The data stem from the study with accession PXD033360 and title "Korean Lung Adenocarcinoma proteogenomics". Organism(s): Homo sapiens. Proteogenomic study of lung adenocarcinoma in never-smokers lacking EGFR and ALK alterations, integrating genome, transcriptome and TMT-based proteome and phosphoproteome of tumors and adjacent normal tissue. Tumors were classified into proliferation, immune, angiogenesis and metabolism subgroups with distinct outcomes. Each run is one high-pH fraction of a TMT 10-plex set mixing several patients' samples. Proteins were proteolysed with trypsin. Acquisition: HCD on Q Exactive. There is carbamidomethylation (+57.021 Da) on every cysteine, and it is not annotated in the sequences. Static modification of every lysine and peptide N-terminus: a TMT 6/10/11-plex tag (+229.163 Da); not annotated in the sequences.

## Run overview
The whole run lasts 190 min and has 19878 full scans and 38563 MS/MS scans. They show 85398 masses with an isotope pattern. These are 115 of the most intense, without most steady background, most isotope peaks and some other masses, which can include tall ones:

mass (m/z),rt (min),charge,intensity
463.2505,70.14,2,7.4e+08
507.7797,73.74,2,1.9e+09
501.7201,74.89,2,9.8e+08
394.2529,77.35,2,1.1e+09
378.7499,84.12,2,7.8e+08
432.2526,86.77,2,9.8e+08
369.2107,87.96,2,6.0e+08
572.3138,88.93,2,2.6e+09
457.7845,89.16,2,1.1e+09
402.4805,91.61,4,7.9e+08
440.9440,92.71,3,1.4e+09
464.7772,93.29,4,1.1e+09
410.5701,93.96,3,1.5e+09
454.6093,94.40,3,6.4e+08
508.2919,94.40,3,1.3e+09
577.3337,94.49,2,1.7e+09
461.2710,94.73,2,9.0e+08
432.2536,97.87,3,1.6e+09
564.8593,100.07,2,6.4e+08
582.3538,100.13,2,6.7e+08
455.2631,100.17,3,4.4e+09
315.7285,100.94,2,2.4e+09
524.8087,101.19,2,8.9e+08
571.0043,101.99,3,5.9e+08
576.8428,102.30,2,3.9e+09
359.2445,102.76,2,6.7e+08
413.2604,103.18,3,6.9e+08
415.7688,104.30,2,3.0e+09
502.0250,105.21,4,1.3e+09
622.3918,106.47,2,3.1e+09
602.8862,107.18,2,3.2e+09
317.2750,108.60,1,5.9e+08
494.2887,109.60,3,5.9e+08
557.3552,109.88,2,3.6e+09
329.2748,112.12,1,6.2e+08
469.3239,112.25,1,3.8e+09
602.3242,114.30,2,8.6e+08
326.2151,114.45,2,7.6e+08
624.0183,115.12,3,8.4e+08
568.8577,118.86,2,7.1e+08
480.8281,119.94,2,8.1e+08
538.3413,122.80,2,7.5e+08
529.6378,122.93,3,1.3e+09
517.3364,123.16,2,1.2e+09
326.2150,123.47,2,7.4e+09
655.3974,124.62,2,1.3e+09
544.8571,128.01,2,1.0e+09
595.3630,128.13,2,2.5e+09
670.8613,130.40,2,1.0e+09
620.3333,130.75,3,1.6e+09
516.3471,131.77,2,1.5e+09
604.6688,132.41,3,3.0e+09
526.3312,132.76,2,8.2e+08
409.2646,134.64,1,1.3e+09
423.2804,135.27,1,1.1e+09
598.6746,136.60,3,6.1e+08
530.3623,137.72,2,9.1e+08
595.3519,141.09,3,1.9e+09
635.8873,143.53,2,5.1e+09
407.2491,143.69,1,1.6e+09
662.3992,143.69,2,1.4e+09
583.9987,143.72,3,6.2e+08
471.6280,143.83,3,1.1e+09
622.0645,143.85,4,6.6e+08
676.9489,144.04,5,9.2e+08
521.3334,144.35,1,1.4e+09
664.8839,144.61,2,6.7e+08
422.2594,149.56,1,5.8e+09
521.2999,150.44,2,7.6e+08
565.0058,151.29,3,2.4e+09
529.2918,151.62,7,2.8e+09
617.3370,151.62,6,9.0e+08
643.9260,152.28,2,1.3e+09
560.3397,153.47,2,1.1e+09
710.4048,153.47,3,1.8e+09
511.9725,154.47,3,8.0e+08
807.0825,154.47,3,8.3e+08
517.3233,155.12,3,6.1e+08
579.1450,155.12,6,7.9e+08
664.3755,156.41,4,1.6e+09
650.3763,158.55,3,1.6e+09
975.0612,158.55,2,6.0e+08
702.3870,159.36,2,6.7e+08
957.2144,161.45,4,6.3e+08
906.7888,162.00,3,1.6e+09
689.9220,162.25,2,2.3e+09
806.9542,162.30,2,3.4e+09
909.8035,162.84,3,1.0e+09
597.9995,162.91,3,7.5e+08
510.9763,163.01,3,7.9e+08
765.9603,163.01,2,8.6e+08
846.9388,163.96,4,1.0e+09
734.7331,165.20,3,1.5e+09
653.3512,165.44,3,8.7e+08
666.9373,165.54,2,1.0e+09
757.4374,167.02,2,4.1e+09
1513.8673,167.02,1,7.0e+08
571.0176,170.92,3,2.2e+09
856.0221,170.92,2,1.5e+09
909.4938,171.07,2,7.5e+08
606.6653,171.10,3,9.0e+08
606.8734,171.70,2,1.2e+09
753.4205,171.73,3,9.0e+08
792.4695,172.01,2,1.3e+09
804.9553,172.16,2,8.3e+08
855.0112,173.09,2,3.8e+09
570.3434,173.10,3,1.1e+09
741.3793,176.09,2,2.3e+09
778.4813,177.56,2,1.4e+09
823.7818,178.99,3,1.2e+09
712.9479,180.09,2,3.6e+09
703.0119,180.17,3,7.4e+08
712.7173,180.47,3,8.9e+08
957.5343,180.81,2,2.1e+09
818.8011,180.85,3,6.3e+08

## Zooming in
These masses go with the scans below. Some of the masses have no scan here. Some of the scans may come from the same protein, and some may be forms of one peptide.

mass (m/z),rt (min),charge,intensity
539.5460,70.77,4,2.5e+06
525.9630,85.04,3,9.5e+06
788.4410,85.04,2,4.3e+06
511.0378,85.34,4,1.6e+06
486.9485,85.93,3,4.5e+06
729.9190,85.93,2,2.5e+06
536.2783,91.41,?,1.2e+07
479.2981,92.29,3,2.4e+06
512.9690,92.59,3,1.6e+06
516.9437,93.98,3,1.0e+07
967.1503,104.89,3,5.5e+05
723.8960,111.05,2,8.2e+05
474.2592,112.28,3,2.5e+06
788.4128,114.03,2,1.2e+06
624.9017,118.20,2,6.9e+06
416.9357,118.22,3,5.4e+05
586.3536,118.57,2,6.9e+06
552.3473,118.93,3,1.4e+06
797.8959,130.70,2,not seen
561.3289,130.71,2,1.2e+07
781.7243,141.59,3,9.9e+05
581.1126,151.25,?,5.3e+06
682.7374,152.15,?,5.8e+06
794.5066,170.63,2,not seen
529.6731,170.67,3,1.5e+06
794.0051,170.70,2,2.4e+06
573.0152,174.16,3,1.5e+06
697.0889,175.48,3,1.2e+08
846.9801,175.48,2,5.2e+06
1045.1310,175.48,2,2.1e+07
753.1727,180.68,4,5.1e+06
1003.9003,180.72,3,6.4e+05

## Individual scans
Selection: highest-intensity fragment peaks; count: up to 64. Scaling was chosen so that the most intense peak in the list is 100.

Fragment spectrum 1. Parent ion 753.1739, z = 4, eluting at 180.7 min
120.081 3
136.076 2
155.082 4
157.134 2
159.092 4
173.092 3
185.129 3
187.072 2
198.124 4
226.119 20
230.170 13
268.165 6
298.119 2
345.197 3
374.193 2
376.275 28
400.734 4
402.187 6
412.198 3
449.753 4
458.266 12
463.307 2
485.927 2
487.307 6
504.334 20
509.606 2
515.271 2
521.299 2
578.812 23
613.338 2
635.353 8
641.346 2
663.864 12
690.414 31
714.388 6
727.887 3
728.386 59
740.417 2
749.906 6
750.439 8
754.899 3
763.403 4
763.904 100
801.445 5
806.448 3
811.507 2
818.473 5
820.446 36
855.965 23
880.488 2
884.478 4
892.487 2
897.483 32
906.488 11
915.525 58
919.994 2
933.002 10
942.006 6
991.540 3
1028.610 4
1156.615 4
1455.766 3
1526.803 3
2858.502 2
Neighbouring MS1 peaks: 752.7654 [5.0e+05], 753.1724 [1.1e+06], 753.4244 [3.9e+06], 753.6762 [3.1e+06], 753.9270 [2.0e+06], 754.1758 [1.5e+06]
Hits:
  DVQREIADLGEALATAVIPQWQK | firm, 99%
Fragment assignments: b12++ 763.904 | b11++ 728.386 | y5 915.525 | b13++ 820.446 | b15-H2O++ 897.483 | y3 690.414 | y1 376.275 | b8++ 578.812 | b14++ 855.965 | int(PQ) 226.119 | y2 504.334 | intact tag 230.170 | y5++ 458.266 | b10++ 663.864 | b15++ 906.488 | b16-H2O++ 933.002 | b9++ 635.353 | y2-NH3 487.307 | b16++ 942.006 | y4-NH3 801.445 | y4 818.473 | immonium W 159.092 | y5-NH3++ 449.753 | y6 1028.610 | int(PQ-CO) 198.124 | b8 1156.615 | int(AT-H2O) 155.082 | b12-H2O++ 754.899 | b1 345.197 | int(IA) 185.129 | int(AT) 173.092 | int(PQW) 412.198 | b12 1526.803 | b11 1455.766 | b17++ 991.540 | b7++ 521.299 | int(IA-CO) 157.134 | int(AD) 187.072

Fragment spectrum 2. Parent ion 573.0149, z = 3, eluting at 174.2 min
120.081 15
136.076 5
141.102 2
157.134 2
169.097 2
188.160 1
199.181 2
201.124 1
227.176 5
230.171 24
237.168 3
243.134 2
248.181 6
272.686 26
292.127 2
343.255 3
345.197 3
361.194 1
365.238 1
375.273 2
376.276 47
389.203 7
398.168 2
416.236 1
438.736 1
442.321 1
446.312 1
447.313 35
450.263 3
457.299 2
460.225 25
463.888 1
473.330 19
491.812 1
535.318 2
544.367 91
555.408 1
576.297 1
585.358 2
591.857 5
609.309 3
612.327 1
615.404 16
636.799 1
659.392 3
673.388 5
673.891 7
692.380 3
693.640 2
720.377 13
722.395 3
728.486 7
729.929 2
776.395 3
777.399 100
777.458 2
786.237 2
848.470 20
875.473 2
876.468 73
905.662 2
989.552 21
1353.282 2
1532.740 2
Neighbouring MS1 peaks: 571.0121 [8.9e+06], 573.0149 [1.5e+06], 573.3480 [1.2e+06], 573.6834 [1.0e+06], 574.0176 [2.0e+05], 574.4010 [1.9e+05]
Hits:
  DDLFGVILAPAK | firm, 99%
Fragment assignments: b5 777.399 | y3 544.367 | b6 876.468 | y1 376.276 | y2 447.313 | y3++ 272.686 | b2 460.225 | intact tag 230.171 | b7 989.552 | a6 848.470 | y4 615.404 | immonium F 120.081 | b4 720.377 | y5 728.486 | int(IL) 227.176 | b1 345.197 | a4 692.380 | int(AP-CO) 141.102 | int(IL-CO) 199.181 | int(AP) 169.097

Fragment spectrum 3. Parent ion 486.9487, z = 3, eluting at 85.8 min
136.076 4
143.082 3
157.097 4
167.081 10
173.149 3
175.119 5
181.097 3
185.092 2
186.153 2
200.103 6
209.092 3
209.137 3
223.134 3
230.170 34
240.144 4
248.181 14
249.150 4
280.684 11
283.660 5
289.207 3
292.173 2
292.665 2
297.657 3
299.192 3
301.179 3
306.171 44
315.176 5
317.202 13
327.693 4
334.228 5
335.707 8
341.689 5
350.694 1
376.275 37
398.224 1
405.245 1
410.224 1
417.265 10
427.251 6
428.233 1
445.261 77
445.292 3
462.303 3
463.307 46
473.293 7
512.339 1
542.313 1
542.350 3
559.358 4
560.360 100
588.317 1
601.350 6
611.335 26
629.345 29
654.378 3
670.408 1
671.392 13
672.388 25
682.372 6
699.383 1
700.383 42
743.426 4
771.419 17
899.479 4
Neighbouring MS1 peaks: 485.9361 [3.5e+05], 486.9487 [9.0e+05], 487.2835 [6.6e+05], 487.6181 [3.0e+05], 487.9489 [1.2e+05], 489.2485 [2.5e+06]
Hits:
  SQPSAAQPSK | firm, 99%
Fragment assignments: y3 560.360 | b2 445.261 | y2 463.307 | b5 700.383 | y1 376.275 | intact tag 230.170 | b4 629.345 | b4-H2O 611.335 | a5 672.388 | b6 771.419 | y4-NH3 671.392 | b1 317.202 | y3++ 280.684 | int(PS-H2O) 167.081 | a2 417.265 | y4-H2O++ 335.707 | int(AQ) 200.103 | a4 601.350 | b5-H2O 682.372 | b2-H2O 427.251 | int(PS-CO) 157.097 | a6 743.426 | b7 899.479 | a1 289.207 | y3-H2O 542.350 | int(AA) 143.082 | y2-H2O 445.292 | int(PS) 185.092 | b2-NH3 428.233 | y4-H2O 670.408 | b3 542.313

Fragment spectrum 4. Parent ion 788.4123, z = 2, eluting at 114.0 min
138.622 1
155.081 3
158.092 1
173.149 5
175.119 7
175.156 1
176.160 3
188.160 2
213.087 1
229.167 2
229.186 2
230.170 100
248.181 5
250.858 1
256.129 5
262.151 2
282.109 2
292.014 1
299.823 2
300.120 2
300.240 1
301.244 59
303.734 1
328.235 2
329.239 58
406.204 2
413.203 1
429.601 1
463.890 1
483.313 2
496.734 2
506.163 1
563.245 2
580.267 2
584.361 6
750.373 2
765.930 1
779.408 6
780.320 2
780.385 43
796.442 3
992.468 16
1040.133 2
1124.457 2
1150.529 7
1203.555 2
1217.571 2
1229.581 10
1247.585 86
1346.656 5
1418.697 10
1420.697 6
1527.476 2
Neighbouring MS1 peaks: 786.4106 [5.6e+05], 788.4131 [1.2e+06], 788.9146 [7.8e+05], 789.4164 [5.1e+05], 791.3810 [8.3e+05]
Hits:
  VPGTPDSLSSGSSR | firm, 99%
Fragment assignments: intact tag 230.170 | y13 1247.585 | a1 301.244 | b1 329.239 | y8 780.385 | y10 992.468 | y13-H2O 1229.581 | y12 1150.529 | y1 175.119 | b4 584.361 | parent-H2O++ 779.408 | int(PGT) 256.129 | b6 796.442 | int(PG) 155.081 | int(PDS) 300.120 | y10++ 496.734 | b3 483.313 | y6-NH3 563.245 | int(PDS-H2O) 282.109 | y6 580.267 | y2 262.151 | y4 406.204 | y1-NH3 158.092 | int(PD) 213.087 | int(PDSL) 413.203

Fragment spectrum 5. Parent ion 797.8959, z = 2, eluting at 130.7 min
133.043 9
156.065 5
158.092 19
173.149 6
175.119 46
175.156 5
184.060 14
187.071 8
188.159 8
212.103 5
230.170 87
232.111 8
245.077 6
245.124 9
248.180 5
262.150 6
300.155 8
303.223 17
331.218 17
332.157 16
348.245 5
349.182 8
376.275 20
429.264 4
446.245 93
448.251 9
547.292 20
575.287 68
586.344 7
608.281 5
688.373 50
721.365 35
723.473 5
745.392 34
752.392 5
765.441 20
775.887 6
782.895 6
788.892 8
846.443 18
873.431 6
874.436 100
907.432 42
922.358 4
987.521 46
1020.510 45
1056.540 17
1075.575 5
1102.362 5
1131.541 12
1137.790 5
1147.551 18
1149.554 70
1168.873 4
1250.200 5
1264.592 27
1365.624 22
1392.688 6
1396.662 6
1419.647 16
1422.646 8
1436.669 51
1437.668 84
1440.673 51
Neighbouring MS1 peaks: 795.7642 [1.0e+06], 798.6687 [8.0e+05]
Hits:
  TDEIGEICVSSR | good, 90%
Fragment assignments: b6 874.436 | b2 446.245 | intact tag 230.170 | y10 1149.554 | b3 575.287 | b4 688.373 | b7 987.521 | y1 175.119 | y9 1020.510 | y8 907.432 | y6 721.365 | b5 745.392 | y11 1264.592 | a3 547.292 | y1-NH3 158.092 | b8 1147.551 | a6 846.443 | b1 331.218 | a1 303.223 | y3-NH3 332.157 | y10-H2O 1131.541 | immonium C(cam) 133.043 | y2-NH3 245.124 | y4 448.251 | parent-H2O++ 788.892 | int(EIG) 300.155 | int(GE) 187.071 | y3 349.182 | y2 262.150 | int(DE) 245.077 | y5 608.281

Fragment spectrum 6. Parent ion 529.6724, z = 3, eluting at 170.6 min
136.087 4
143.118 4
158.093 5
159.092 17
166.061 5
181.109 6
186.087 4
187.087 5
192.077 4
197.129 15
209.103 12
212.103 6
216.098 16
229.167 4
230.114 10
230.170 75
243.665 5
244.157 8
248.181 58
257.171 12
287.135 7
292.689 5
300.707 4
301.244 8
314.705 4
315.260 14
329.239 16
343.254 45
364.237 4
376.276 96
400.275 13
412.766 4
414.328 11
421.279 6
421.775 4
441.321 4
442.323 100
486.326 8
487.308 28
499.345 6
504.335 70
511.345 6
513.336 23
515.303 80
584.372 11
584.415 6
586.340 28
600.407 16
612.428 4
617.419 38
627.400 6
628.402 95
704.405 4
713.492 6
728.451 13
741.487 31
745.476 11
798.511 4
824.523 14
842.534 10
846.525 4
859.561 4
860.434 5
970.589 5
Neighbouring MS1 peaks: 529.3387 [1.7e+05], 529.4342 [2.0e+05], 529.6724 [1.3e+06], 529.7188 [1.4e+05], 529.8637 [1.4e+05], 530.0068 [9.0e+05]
Hits:
  IERTLQIQK | good, 85%
  IERLTQIQK | speculative, 10%
Fragment assignments (best match): y1 376.276 | b3 628.402 | intact tag 230.170 | y2 504.335 | b1 343.254 | y3 617.419 | y2-NH3 487.308 | a3 600.407 | a1 315.260 | b5-H2O 824.523 | y4-NH3 728.451 | y4 745.476 | b5 842.534 | y2-H2O 486.326 | y2-NH3++ 244.157 | b6 970.589 | b3++ 314.705 | b5-H2O++ 412.766

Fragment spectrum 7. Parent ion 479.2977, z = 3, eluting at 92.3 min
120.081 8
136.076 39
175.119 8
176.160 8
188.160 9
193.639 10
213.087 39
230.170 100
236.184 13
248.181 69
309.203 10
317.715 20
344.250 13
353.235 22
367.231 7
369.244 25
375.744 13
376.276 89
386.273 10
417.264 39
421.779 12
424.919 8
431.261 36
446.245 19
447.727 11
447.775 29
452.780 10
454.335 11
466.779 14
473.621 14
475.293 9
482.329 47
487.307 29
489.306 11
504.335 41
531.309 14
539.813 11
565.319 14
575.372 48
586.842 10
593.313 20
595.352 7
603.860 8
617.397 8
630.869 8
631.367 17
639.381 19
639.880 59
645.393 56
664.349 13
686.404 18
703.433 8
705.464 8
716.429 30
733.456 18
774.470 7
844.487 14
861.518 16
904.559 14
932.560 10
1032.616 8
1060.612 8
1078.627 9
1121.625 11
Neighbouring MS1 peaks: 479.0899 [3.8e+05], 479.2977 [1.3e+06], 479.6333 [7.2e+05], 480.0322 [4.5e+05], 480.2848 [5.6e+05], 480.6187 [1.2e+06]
Hits:
  RLYAQAQK | firm, 99%
Fragment assignments: intact tag 230.170 | y1 376.276 | b3-NH3 645.393 | y3 575.372 | b2-NH3 482.329 | y2 504.335 | immonium Y 136.076 | b5++ 431.261 | b4-NH3 716.429 | y2-NH3 487.307 | y4-NH3 686.404 | b4 733.456 | b5 861.518 | parent-NH3+++ 473.621 | b6++ 466.779 | a6 904.559 | b5-NH3 844.487 | b1++ 193.639 | b1 386.273 | b6 932.560 | a4 705.464 | y4 703.433 | a7 1032.616 | b7 1060.612 | b4++ 367.231 | y5 774.470

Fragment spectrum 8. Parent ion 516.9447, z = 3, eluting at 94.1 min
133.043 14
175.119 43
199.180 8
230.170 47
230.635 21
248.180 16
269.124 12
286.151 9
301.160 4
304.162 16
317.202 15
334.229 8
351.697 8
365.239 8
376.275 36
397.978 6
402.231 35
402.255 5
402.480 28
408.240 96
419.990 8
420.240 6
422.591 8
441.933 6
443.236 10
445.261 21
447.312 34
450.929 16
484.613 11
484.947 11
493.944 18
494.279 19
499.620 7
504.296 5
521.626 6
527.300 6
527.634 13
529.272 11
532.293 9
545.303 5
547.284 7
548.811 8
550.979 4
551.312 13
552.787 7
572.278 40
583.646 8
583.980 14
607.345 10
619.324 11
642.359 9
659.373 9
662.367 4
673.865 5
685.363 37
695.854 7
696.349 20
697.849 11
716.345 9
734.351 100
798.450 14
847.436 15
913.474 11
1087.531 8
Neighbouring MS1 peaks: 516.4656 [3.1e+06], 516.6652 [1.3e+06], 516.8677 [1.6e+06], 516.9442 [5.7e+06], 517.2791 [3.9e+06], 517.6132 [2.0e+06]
Hits:
  SQSSDLLERER | firm, 99%
Fragment assignments: b5 734.351 | y6++ 408.240 | intact tag 230.170 | y1 175.119 | y4-NH3 572.278 | y5-NH3 685.363 | b2 445.261 | y3++ 230.635 | y2 304.162 | b6 847.436 | b1 317.202 | y6-NH3 798.450 | b4 619.324 | y7-NH3 913.474 | y3-NH3 443.236 | b3 532.293 | b5-H2O 716.345 | y2-H2O 286.151 | y5++ 351.697 | y9-NH3 1087.531 | y9++ 552.787 | a3 504.296

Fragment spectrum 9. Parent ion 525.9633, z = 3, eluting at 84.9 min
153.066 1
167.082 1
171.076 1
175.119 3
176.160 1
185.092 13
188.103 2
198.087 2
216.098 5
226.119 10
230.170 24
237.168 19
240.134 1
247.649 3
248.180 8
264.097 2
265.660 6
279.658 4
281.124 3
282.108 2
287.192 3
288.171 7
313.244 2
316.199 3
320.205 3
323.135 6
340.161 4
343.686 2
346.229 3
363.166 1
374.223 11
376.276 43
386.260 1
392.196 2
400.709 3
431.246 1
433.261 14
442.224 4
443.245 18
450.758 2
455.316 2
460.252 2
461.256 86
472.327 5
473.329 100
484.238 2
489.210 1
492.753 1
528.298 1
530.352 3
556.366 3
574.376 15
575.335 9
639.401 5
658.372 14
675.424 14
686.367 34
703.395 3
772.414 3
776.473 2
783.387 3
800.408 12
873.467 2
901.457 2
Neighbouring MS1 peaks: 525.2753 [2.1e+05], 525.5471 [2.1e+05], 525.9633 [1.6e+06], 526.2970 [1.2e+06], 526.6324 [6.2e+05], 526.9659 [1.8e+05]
Hits:
  GSSPQNTTTPK | firm, 99%
Fragment assignments: y2 473.329 | b3 461.256 | y1 376.276 | b5 686.367 | intact tag 230.170 | y2++ 237.168 | b3-H2O 443.245 | y3 574.376 | y4 675.424 | a5 658.372 | a3 433.261 | int(SP) 185.092 | b6 800.408 | b2 374.223 | int(PQ) 226.119 | int(NT) 216.098 | int(PQN) 340.161 | a6 772.414 | b1 287.192 | y3-H2O 556.366 | a2 346.229 | b6-NH3 783.387 | b7 901.457 | y5 776.473 | int(NT-H2O) 198.087 | int(NT-CO) 188.103 | a7 873.467 | y2-H2O 455.316 | int(SP-H2O) 167.082

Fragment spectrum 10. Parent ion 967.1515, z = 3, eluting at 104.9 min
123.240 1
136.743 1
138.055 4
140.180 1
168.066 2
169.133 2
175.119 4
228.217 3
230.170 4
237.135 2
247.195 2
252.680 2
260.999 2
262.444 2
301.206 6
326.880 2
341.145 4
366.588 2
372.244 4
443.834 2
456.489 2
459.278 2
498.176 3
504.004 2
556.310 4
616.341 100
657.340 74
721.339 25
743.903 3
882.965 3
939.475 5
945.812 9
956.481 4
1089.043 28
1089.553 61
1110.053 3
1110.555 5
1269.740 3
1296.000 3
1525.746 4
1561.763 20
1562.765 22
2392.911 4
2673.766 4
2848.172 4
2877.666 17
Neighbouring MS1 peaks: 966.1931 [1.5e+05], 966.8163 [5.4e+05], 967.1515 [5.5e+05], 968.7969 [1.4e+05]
Hits:
  AASM[+15.9949]DPPRATEPVATSNPAGDPVGSTR selected as M+2 | good, 90%
Fragment assignments: y6 616.341 | b5-CH4SO 657.340 | y22++ isotope 1089.553 | y22++ 1089.043 | b5 721.339 | b1 301.206 | b2 372.244 | y10 956.481 | y16 1525.746 | intact tag 230.170 | int(PAGD) 341.145 | y1 175.119 | b3 459.278

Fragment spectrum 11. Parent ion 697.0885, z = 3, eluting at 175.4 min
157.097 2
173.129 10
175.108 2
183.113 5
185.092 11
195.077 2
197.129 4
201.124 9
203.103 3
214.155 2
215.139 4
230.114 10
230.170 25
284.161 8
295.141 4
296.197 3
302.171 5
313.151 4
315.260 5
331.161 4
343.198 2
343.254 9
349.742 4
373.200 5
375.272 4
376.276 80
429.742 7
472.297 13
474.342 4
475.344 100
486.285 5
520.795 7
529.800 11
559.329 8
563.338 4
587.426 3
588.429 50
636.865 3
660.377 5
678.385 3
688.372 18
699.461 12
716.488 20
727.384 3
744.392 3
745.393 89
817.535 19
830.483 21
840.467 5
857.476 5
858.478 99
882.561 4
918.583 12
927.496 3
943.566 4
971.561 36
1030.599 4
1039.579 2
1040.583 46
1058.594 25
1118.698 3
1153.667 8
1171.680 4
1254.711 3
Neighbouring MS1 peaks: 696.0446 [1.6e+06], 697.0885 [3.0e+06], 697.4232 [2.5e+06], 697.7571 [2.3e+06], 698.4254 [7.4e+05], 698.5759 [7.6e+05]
Hits:
  IESEGLLSLTTQLVK | firm, 99%
Fragment assignments: y2 475.344 | b6 858.478 | b5 745.393 | y1 376.276 | y3 588.429 | b8-H2O 1040.583 | b7 971.561 | b8 1058.594 | intact tag 230.170 | a6 830.483 | y4 716.488 | y5 817.535 | b4 688.372 | b2 472.297 | y4-NH3 699.461 | y6 918.583 | int(TT-H2O) 185.092 | int(TQ) 230.114 | int(LS-CO) 173.129 | b1 343.254 | int(LS) 201.124 | int(SLT-H2O) 284.161 | b9-H2O 1153.667 | b3 559.329 | b6-H2O 840.467 | a1 315.260 | a4 660.377 | int(LS-H2O) 183.113 | int(SLT) 302.171 | a7 943.566 | int(LT) 215.139 | int(TTQ-H2O) 313.151 | int(LT-H2O) 197.129 | b9 1171.680 | int(TTQ) 331.161 | a8 1030.599 | b10-H2O 1254.711 | int(TT) 203.103 | b5-H2O 727.384 | y8 1118.698 | int(TT-CO) 175.108 | int(TQL) 343.198

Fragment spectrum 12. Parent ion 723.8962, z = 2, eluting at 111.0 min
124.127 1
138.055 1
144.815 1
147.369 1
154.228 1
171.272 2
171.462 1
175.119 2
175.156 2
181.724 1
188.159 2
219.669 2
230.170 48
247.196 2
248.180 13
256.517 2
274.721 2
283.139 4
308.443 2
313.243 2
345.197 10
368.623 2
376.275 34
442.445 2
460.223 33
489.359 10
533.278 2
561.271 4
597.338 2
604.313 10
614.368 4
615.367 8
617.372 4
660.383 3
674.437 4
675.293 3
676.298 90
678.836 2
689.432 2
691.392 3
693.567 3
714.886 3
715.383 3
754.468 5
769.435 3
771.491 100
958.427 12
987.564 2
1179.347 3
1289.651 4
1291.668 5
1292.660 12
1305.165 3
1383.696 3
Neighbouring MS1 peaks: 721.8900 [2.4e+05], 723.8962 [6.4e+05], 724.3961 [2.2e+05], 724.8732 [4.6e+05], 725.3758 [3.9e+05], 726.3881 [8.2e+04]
Hits:
  DDTDPGQLK | firm, 99%
Fragment assignments: y5 771.491 | b4 676.298 | intact tag 230.170 | y1 376.275 | b2 460.223 | b7 958.427 | y2 489.359 | b1 345.197 | y5-NH3 754.468 | y4 674.437 | int(PGQ) 283.139 | b3 561.271 | parent-NH3++ 715.383 | parent-H2O++ 714.886 | y7 987.564 | a3 533.278

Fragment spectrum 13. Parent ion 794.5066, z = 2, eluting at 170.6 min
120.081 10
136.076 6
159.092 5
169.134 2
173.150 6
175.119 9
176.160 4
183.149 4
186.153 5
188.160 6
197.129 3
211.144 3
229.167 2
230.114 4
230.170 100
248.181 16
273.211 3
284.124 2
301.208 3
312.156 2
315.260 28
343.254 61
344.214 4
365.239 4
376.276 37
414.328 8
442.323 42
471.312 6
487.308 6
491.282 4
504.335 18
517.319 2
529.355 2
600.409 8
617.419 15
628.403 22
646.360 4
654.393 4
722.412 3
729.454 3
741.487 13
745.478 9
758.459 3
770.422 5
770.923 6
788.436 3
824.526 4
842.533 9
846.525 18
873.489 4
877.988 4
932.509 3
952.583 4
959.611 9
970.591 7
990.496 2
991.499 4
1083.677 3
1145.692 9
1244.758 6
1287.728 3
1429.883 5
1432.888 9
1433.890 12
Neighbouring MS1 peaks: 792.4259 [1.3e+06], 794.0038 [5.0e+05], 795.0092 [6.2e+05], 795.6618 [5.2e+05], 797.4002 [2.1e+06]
Hits:
  IERTLQIQK selected as M+1 | firm, 99%
Fragment assignments: intact tag 230.170 | b1 343.254 | y1 376.276 | a1 315.260 | b3 628.403 | y2 504.335 | y3 617.419 | b5 842.533 | y6 959.611 | y4 745.478 | a3 600.409 | b6 970.591 | y8 1244.758 | y2-NH3 487.308 | b5-H2O 824.526 | b6-H2O 952.583 | b7 1083.677 | b4 729.454

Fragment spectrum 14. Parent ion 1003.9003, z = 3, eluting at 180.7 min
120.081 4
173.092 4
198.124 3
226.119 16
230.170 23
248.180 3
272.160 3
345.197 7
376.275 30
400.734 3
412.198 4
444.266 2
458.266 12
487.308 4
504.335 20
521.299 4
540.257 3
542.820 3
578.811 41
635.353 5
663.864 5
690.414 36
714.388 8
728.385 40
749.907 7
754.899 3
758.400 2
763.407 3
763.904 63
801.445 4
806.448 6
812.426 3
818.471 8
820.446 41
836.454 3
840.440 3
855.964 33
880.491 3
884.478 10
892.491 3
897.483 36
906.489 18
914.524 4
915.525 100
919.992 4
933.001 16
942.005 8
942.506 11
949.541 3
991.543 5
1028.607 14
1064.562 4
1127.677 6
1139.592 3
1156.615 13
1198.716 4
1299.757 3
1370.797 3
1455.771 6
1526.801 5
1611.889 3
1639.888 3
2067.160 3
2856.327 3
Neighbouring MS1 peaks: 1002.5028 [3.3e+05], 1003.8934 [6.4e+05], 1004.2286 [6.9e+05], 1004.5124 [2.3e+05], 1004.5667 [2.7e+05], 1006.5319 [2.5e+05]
Same neutral mass as scan 1, at another charge and at about the same time. Shared peaks include scan 1's b17++, y1, y2, y3, y4, y5, y5++ and y6.
Hits:
  DVQREIADLGEALATAVIPQWQK | firm, 99%
Fragment assignments: y5 915.525 | b12++ 763.904 | b8++ 578.811 | b13++ 820.446 | b11++ 728.385 | y3 690.414 | b15-H2O++ 897.483 | b14++ 855.964 | y1 376.275 | intact tag 230.170 | y2 504.335 | b15++ 906.489 | b16-H2O++ 933.001 | int(PQ) 226.119 | y6 1028.607 | b8 1156.615 | y5++ 458.266 | b16++ isotope 942.506 | b16++ 942.005 | y4 818.471 | b1 345.197 | b11 1455.771 | y7 1127.677 | b10++ 663.864 | b12 1526.801 | b17++ 991.543 | b9++ 635.353 | y4-NH3 801.445 | int(PQW) 412.198 | y2-NH3 487.308 | int(AT) 173.092 | b7++ 521.299 | y8 1198.716 | y9 1299.757 | b5-NH3 840.440 | int(PQ-CO) 198.124 | int(TAV) 272.160 | a13 1611.889 | b8-NH3 1139.592 | b13 1639.888 | y10 1370.797 | int(PQWQ) 540.257 | b12-H2O++ 754.899 | b2 444.266

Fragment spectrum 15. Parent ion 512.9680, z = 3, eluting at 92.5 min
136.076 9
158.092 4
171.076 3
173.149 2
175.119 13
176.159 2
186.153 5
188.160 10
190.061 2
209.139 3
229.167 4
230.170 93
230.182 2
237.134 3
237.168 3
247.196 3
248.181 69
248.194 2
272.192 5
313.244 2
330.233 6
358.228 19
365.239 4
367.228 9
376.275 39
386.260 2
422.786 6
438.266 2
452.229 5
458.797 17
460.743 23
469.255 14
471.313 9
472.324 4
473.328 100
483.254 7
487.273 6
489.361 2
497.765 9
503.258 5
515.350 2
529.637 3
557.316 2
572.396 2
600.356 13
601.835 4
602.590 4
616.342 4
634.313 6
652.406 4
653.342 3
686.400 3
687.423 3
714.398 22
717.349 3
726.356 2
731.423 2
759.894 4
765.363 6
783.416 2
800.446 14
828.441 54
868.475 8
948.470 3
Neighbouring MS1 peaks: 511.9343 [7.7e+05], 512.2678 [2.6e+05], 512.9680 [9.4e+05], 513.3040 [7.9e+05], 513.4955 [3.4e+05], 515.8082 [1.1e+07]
Hits:
  QLENNHVPK | firm, 99%
Fragment assignments: y2 473.328 | intact tag 230.170 | b5 828.441 | y1 376.275 | b4 714.398 | b1 358.228 | a5 800.446 | b3 600.356 | b2 471.313 | b6++ 483.254 | a1 330.233 | a4 686.400 | b6-NH3 948.470 | y2++ 237.168 | y3 572.396

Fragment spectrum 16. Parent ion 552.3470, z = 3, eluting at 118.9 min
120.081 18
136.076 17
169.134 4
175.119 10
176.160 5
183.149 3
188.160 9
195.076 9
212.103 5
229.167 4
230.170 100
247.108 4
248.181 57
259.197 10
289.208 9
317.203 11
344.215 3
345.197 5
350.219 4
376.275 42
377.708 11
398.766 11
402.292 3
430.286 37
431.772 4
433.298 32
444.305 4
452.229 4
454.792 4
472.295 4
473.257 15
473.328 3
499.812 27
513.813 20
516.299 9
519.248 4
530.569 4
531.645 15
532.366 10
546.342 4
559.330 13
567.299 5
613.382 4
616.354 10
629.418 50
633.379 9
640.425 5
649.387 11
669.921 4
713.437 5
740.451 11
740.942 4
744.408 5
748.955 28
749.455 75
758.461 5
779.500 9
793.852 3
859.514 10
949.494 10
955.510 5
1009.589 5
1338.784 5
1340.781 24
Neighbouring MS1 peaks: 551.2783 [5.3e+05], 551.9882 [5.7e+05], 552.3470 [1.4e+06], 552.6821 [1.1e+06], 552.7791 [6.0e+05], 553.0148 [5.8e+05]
Hits:
  SLPLRTEPVGK | firm, 99%
Fragment assignments: intact tag 230.170 | y4 629.418 | y1 376.275 | b2 430.286 | y2 433.298 | b7++ 513.813 | y5-H2O 740.451 | b5++ 398.766 | b1 317.203 | y3 532.366 | y6 859.514 | a1 289.208 | b5-NH3 779.500 | b4 640.425 | b7-NH3 1009.589 | y5 758.461 | y10++ 669.921 | y9++ 613.382 | parent-H2O+++ 546.342 | a2 402.292

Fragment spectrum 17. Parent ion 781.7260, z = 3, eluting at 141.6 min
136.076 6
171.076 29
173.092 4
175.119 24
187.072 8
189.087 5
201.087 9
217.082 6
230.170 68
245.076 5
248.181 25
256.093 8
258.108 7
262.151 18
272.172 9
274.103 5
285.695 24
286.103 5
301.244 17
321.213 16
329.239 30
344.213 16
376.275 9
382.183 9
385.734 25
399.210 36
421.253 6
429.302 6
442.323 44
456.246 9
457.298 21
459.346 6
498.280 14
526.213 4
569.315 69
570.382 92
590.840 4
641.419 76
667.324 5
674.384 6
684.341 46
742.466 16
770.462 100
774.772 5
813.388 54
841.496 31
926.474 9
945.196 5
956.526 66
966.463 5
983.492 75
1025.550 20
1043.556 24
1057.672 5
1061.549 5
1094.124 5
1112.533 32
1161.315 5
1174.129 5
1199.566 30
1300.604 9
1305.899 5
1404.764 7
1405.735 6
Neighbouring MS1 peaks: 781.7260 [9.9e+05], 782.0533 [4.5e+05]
Hits:
  VLQAEADSTSEGLEDAVHSR | firm, 99%
Fragment assignments: b5 770.462 | b3 570.382 | b4 641.419 | y9 983.492 | y5 569.315 | intact tag 230.170 | b7 956.526 | y7 813.388 | y6 684.341 | b2 442.323 | y3 399.210 | y10 1112.533 | b6 841.496 | b1 329.239 | y11 1199.566 | int(ST-H2O) 171.076 | y1 175.119 | b8 1043.556 | b8-H2O 1025.550 | y2 262.151 | a1 301.244 | a5 742.466 | y4 498.280 | int(AE) 201.087 | y8 926.474 | y12 1300.604 | y3-NH3 382.183 | int(ADS-H2O) 256.093 | int(AD) 187.072 | int(SE) 217.082 | int(ADS) 274.103 | int(ST) 189.087 | int(ED) 245.076 | y9-NH3 966.463 | int(AE-CO) 173.092

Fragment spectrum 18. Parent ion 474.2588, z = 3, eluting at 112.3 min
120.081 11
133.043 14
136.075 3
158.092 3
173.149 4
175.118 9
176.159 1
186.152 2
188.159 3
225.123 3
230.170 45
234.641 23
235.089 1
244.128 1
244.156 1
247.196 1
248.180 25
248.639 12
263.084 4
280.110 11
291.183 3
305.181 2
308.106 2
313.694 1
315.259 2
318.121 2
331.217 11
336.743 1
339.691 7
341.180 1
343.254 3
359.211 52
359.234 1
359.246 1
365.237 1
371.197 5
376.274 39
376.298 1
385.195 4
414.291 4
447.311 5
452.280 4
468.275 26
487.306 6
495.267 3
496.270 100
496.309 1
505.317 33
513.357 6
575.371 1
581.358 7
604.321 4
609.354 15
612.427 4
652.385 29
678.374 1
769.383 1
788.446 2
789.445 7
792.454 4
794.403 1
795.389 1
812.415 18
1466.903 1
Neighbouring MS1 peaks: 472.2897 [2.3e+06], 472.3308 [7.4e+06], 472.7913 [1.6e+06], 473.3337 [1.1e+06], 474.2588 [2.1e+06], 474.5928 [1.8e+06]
Hits:
  EHICFEK | firm, 99%
Fragment assignments: b2 496.270 | b1 359.211 | intact tag 230.170 | y1 376.274 | y2 505.317 | y3 652.385 | a2 468.275 | y4 812.415 | b3 609.354 | immonium C(cam) 133.043 | b2++ 248.639 | int(CF-CO) 280.110 | immonium F 120.081 | a1 331.217 | a3 581.358 | y2-H2O 487.306 | b4++ 385.195 | b3++ 305.181 | int(CF) 308.106 | y4-NH3 795.389 | b4 769.383 | y2-H2O++ 244.156 | y1-NH3 359.246 | y4-H2O 794.403

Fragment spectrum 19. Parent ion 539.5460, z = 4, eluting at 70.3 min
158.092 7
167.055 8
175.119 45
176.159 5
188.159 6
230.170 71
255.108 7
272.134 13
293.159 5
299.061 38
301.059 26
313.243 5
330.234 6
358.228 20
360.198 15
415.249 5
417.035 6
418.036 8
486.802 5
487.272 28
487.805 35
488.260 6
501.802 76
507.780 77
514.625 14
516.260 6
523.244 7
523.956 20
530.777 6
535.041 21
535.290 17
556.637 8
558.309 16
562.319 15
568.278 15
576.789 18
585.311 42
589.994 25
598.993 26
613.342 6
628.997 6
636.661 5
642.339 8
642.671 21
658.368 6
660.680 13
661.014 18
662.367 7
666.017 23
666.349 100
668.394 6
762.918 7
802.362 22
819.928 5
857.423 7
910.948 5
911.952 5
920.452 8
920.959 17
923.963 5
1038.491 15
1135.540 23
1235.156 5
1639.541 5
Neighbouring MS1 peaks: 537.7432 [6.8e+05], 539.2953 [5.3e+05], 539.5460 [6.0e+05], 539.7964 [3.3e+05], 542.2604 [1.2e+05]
Hits:
  QEASKPPRGCPQANR selected as M+1 | firm, 99%
Fragment assignments: b5++ 501.802 | intact tag 230.170 | y1 175.119 | y5 585.311 | b2 487.272 | b12+++ 598.993 | y10-NH3 1135.540 | y7 802.362 | parent-NH3++++ 535.041 | b10+++ 523.956 | b1 358.228 | y10++ 576.789 | parent-NH3++++ isotope 535.290 | b3 558.309 | y9-NH3 1038.491 | y5-NH3 568.278 | y3 360.198 | y2-NH3 272.134 | y13+++ 556.637 | y1-NH3 158.092 | a1 330.234 | y4 488.260 | b8-NH3++ 668.394 | y5++ 293.159

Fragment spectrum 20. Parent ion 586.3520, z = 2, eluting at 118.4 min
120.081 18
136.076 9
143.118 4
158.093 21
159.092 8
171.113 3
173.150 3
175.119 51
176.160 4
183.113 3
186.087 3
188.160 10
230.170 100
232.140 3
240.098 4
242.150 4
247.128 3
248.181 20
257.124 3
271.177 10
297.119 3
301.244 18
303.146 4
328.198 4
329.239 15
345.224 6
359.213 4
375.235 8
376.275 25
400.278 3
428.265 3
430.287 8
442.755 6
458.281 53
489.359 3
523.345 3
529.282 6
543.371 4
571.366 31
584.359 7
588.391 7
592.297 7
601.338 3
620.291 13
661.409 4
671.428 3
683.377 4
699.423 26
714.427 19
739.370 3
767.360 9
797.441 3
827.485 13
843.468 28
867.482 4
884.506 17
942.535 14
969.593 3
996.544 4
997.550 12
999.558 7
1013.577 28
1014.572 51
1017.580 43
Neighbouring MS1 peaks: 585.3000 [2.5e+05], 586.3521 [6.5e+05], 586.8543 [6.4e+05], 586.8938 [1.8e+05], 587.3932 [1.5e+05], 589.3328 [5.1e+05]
Hits:
  VELQQGLR | firm, 99%
Fragment assignments: intact tag 230.170 | b2 458.281 | y1 175.119 | b3 571.366 | y7 843.468 | b4 699.423 | y1-NH3 158.093 | y6 714.427 | a1 301.244 | b6 884.506 | b1 329.239 | b5 827.485 | y2-NH3 271.177 | a2 430.287 | y3 345.224 | a3 543.371 | y3-NH3 328.198 | int(GL-CO) 143.118 | int(LQ) 242.150 | b6-NH3 867.482 | int(GL) 171.113 | int(QG) 186.087 | a4 671.428 | int(QQ) 257.124 | y5 601.338

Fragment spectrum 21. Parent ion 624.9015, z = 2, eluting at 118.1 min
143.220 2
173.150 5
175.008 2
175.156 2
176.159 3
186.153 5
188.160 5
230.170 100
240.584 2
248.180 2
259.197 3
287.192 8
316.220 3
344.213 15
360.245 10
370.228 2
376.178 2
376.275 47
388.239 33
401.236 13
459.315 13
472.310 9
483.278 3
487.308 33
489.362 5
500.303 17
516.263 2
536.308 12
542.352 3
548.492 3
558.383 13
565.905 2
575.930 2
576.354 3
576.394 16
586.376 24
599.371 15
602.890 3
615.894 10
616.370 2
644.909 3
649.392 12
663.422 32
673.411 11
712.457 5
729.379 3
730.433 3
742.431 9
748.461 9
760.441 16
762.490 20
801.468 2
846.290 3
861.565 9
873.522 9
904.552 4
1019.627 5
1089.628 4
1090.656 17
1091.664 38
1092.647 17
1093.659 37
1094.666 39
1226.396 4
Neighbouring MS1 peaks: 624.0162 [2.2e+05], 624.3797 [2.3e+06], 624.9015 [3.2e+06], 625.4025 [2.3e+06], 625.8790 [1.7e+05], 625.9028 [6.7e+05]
Hits:
  GTVVSSIK | firm, 99%
Fragment assignments: intact tag 230.170 | y1 376.275 | b2 388.239 | b3 487.308 | y4 663.422 | b4 586.376 | y5 762.490 | b6 760.441 | y3 576.394 | y3-H2O 558.383 | a3 459.315 | b5 673.411 | parent-H2O++ 615.894 | a2 360.245 | y6 861.565 | b6-H2O 742.431 | b7 873.522 | b1 287.192 | y2 489.362 | a1 259.197 | b2-H2O 370.228
Further peaks fit a co-eluting peptide: NGVVLCK [z=2] - b2 401.236 | b3 500.303 | y2 536.308 | b4 599.371 | y3 649.392 | b5 712.457 | y4 748.461 | y6 904.552

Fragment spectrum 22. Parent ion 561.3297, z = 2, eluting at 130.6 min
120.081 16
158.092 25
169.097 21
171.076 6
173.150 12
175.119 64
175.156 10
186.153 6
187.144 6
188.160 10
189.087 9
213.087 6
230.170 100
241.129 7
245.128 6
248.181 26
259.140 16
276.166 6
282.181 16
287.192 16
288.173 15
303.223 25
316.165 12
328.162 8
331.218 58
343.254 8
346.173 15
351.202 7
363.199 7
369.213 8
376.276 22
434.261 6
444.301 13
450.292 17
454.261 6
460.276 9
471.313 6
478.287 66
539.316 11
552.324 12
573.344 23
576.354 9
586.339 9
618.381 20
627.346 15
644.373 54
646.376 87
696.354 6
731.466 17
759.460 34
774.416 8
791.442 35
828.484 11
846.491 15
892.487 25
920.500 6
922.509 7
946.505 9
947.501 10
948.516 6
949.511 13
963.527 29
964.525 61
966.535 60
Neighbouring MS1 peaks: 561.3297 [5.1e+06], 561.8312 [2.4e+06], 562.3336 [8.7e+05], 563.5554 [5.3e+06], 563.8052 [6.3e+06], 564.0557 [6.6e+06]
Hits:
  TFPALSTR | firm, 99%
Fragment assignments: intact tag 230.170 | b4 646.376 | b2 478.287 | y1 175.119 | b1 331.218 | y6 644.373 | y7 791.442 | b5 759.460 | a1 303.223 | y1-NH3 158.092 | int(PA) 169.097 | a4 618.381 | a5 731.466 | a2 450.292 | y2-NH3 259.140 | immonium F 120.081 | int(PAL) 282.181 | y3-NH3 346.173 | b6 846.491 | y6-NH3 627.346 | parent-H2O++ 552.324 | int(FPA) 316.165 | b6-H2O 828.484 | int(ST) 189.087 | b2-H2O 460.276 | y7-NH3 774.416 | int(PALS) 369.213 | y3 363.199 | y2 276.166 | int(FP) 245.128 | int(ST-H2O) 171.076

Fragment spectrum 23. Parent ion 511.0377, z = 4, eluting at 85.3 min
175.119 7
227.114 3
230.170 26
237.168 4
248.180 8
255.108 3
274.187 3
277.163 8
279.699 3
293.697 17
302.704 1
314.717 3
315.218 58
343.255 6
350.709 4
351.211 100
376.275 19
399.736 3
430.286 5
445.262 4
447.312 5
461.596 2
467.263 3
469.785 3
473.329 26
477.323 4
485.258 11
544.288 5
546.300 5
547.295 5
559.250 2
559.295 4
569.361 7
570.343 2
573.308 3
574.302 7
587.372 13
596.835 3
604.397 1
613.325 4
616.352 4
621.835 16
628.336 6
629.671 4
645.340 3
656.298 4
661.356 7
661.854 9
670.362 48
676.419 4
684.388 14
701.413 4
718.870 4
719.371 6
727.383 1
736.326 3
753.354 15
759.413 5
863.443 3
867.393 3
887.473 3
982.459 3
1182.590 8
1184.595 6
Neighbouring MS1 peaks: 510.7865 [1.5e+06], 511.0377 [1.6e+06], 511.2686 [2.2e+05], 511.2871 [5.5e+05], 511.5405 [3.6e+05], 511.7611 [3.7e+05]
Hits:
  LSRDPPASREDNPK selected as M+1 | firm, 99%
Fragment assignments: b4++ 351.211 | y10++ 670.362 | intact tag 230.170 | y2 473.329 | y1 376.275 | b3++ 293.697 | y9++ 621.835 | b4-NH3 684.388 | y3 587.372 | b11+++ 485.258 | y10-NH3++ 661.854 | b3-NH3 569.361 | b10-NH3++ 661.356 | b1 343.255 | b11-NH3++ isotope 719.371 | b2 430.286 | y9-NH3++ 613.325 | y2++ 237.168 | b4 701.413 | b11-NH3++ 718.870 | int(PASRED) 656.298 | y8++ 573.308 | b9-NH3++ 596.835 | b5++ 399.736 | y3-NH3 570.343 | b11++ 727.383

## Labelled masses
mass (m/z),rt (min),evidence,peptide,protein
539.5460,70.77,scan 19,QEASKPPRGCPQANR selected as M+1,MISP
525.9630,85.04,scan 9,GSSPQNTTTPK,INF2
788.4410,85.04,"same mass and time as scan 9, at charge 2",GSSPQNTTTPK,INF2
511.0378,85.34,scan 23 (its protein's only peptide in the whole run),LSRDPPASREDNPK selected as M+1,JCAD (rests on one peptide)
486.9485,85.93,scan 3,SQPSAAQPSK,SYNPO2
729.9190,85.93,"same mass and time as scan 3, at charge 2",SQPSAAQPSK,SYNPO2
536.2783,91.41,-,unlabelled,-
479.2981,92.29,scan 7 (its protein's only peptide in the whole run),RLYAQAQK,TJP3 (rests on one peptide)
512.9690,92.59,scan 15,QLENNHVPK,OXNAD1
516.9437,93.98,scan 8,SQSSDLLERER,MISP
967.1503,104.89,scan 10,AASM[+15.9949]DPPRATEPVATSNPAGDPVGSTR selected as M+2,INF2
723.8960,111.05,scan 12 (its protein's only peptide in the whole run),DDTDPGQLK,ORC5 (rests on one peptide)
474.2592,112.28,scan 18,EHICFEK,OXNAD1
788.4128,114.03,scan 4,VPGTPDSLSSGSSR,STOML2
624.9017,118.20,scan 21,GTVVSSIK,SYNPO2
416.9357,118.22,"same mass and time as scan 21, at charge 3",GTVVSSIK,SYNPO2
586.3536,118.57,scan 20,VELQQGLR,MRPS27
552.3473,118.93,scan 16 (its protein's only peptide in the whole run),SLPLRTEPVGK,SYT8 (rests on one peptide)
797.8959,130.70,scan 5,TDEIGEICVSSR,DIP2B
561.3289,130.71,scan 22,TFPALSTR,NRP1
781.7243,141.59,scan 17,VLQAEADSTSEGLEDAVHSR,INF2
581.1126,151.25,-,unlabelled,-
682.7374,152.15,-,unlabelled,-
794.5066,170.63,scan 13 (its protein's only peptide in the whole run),IERTLQIQK selected as M+1,DDX20 (rests on one peptide)
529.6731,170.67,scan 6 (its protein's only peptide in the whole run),IERTLQIQK,DDX20 (rests on one peptide)
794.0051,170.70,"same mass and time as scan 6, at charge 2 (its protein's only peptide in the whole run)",IERTLQIQK,DDX20 (rests on one peptide)
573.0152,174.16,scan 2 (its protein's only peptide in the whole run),DDLFGVILAPAK,SLC12A9 (rests on one peptide)
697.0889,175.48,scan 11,IESEGLLSLTTQLVK,MRPS27
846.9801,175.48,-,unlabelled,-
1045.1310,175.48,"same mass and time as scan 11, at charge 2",IESEGLLSLTTQLVK,MRPS27
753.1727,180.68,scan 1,DVQREIADLGEALATAVIPQWQK,AARS1
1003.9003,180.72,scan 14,DVQREIADLGEALATAVIPQWQK,AARS1

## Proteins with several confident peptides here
- Scans 3 and 21: 2 peptides of Synaptopodin-2 (SYNPO2, Q9UMS6). These scans cover residues 800-807 and 940-949 of its 1093 residues.
- Scans 8 and 19: 2 peptides of Mitotic interactor and substrate of PLK1 (MISP, Q8IVT2). These scans cover residues 482-496 and 541-551 of its 679 residues.
- Scans 9, 10 and 17: 3 peptides of Inverted formin-2 (INF2, Q27J81). These scans cover residues 370-380, 1002-1028 and 1140-1159 of its 1249 residues.
- Scans 11 and 20: 2 peptides of Small ribosomal subunit protein mS27 (MRPS27, Q92552). These scans cover residues 234-241 and 347-361 of its 414 residues.
- Scans 15 and 18: 2 peptides of Oxidoreductase NAD-binding domain-containing protein 1 (OXNAD1, Q96HP4). These scans cover residues 295-310 of its 312 residues.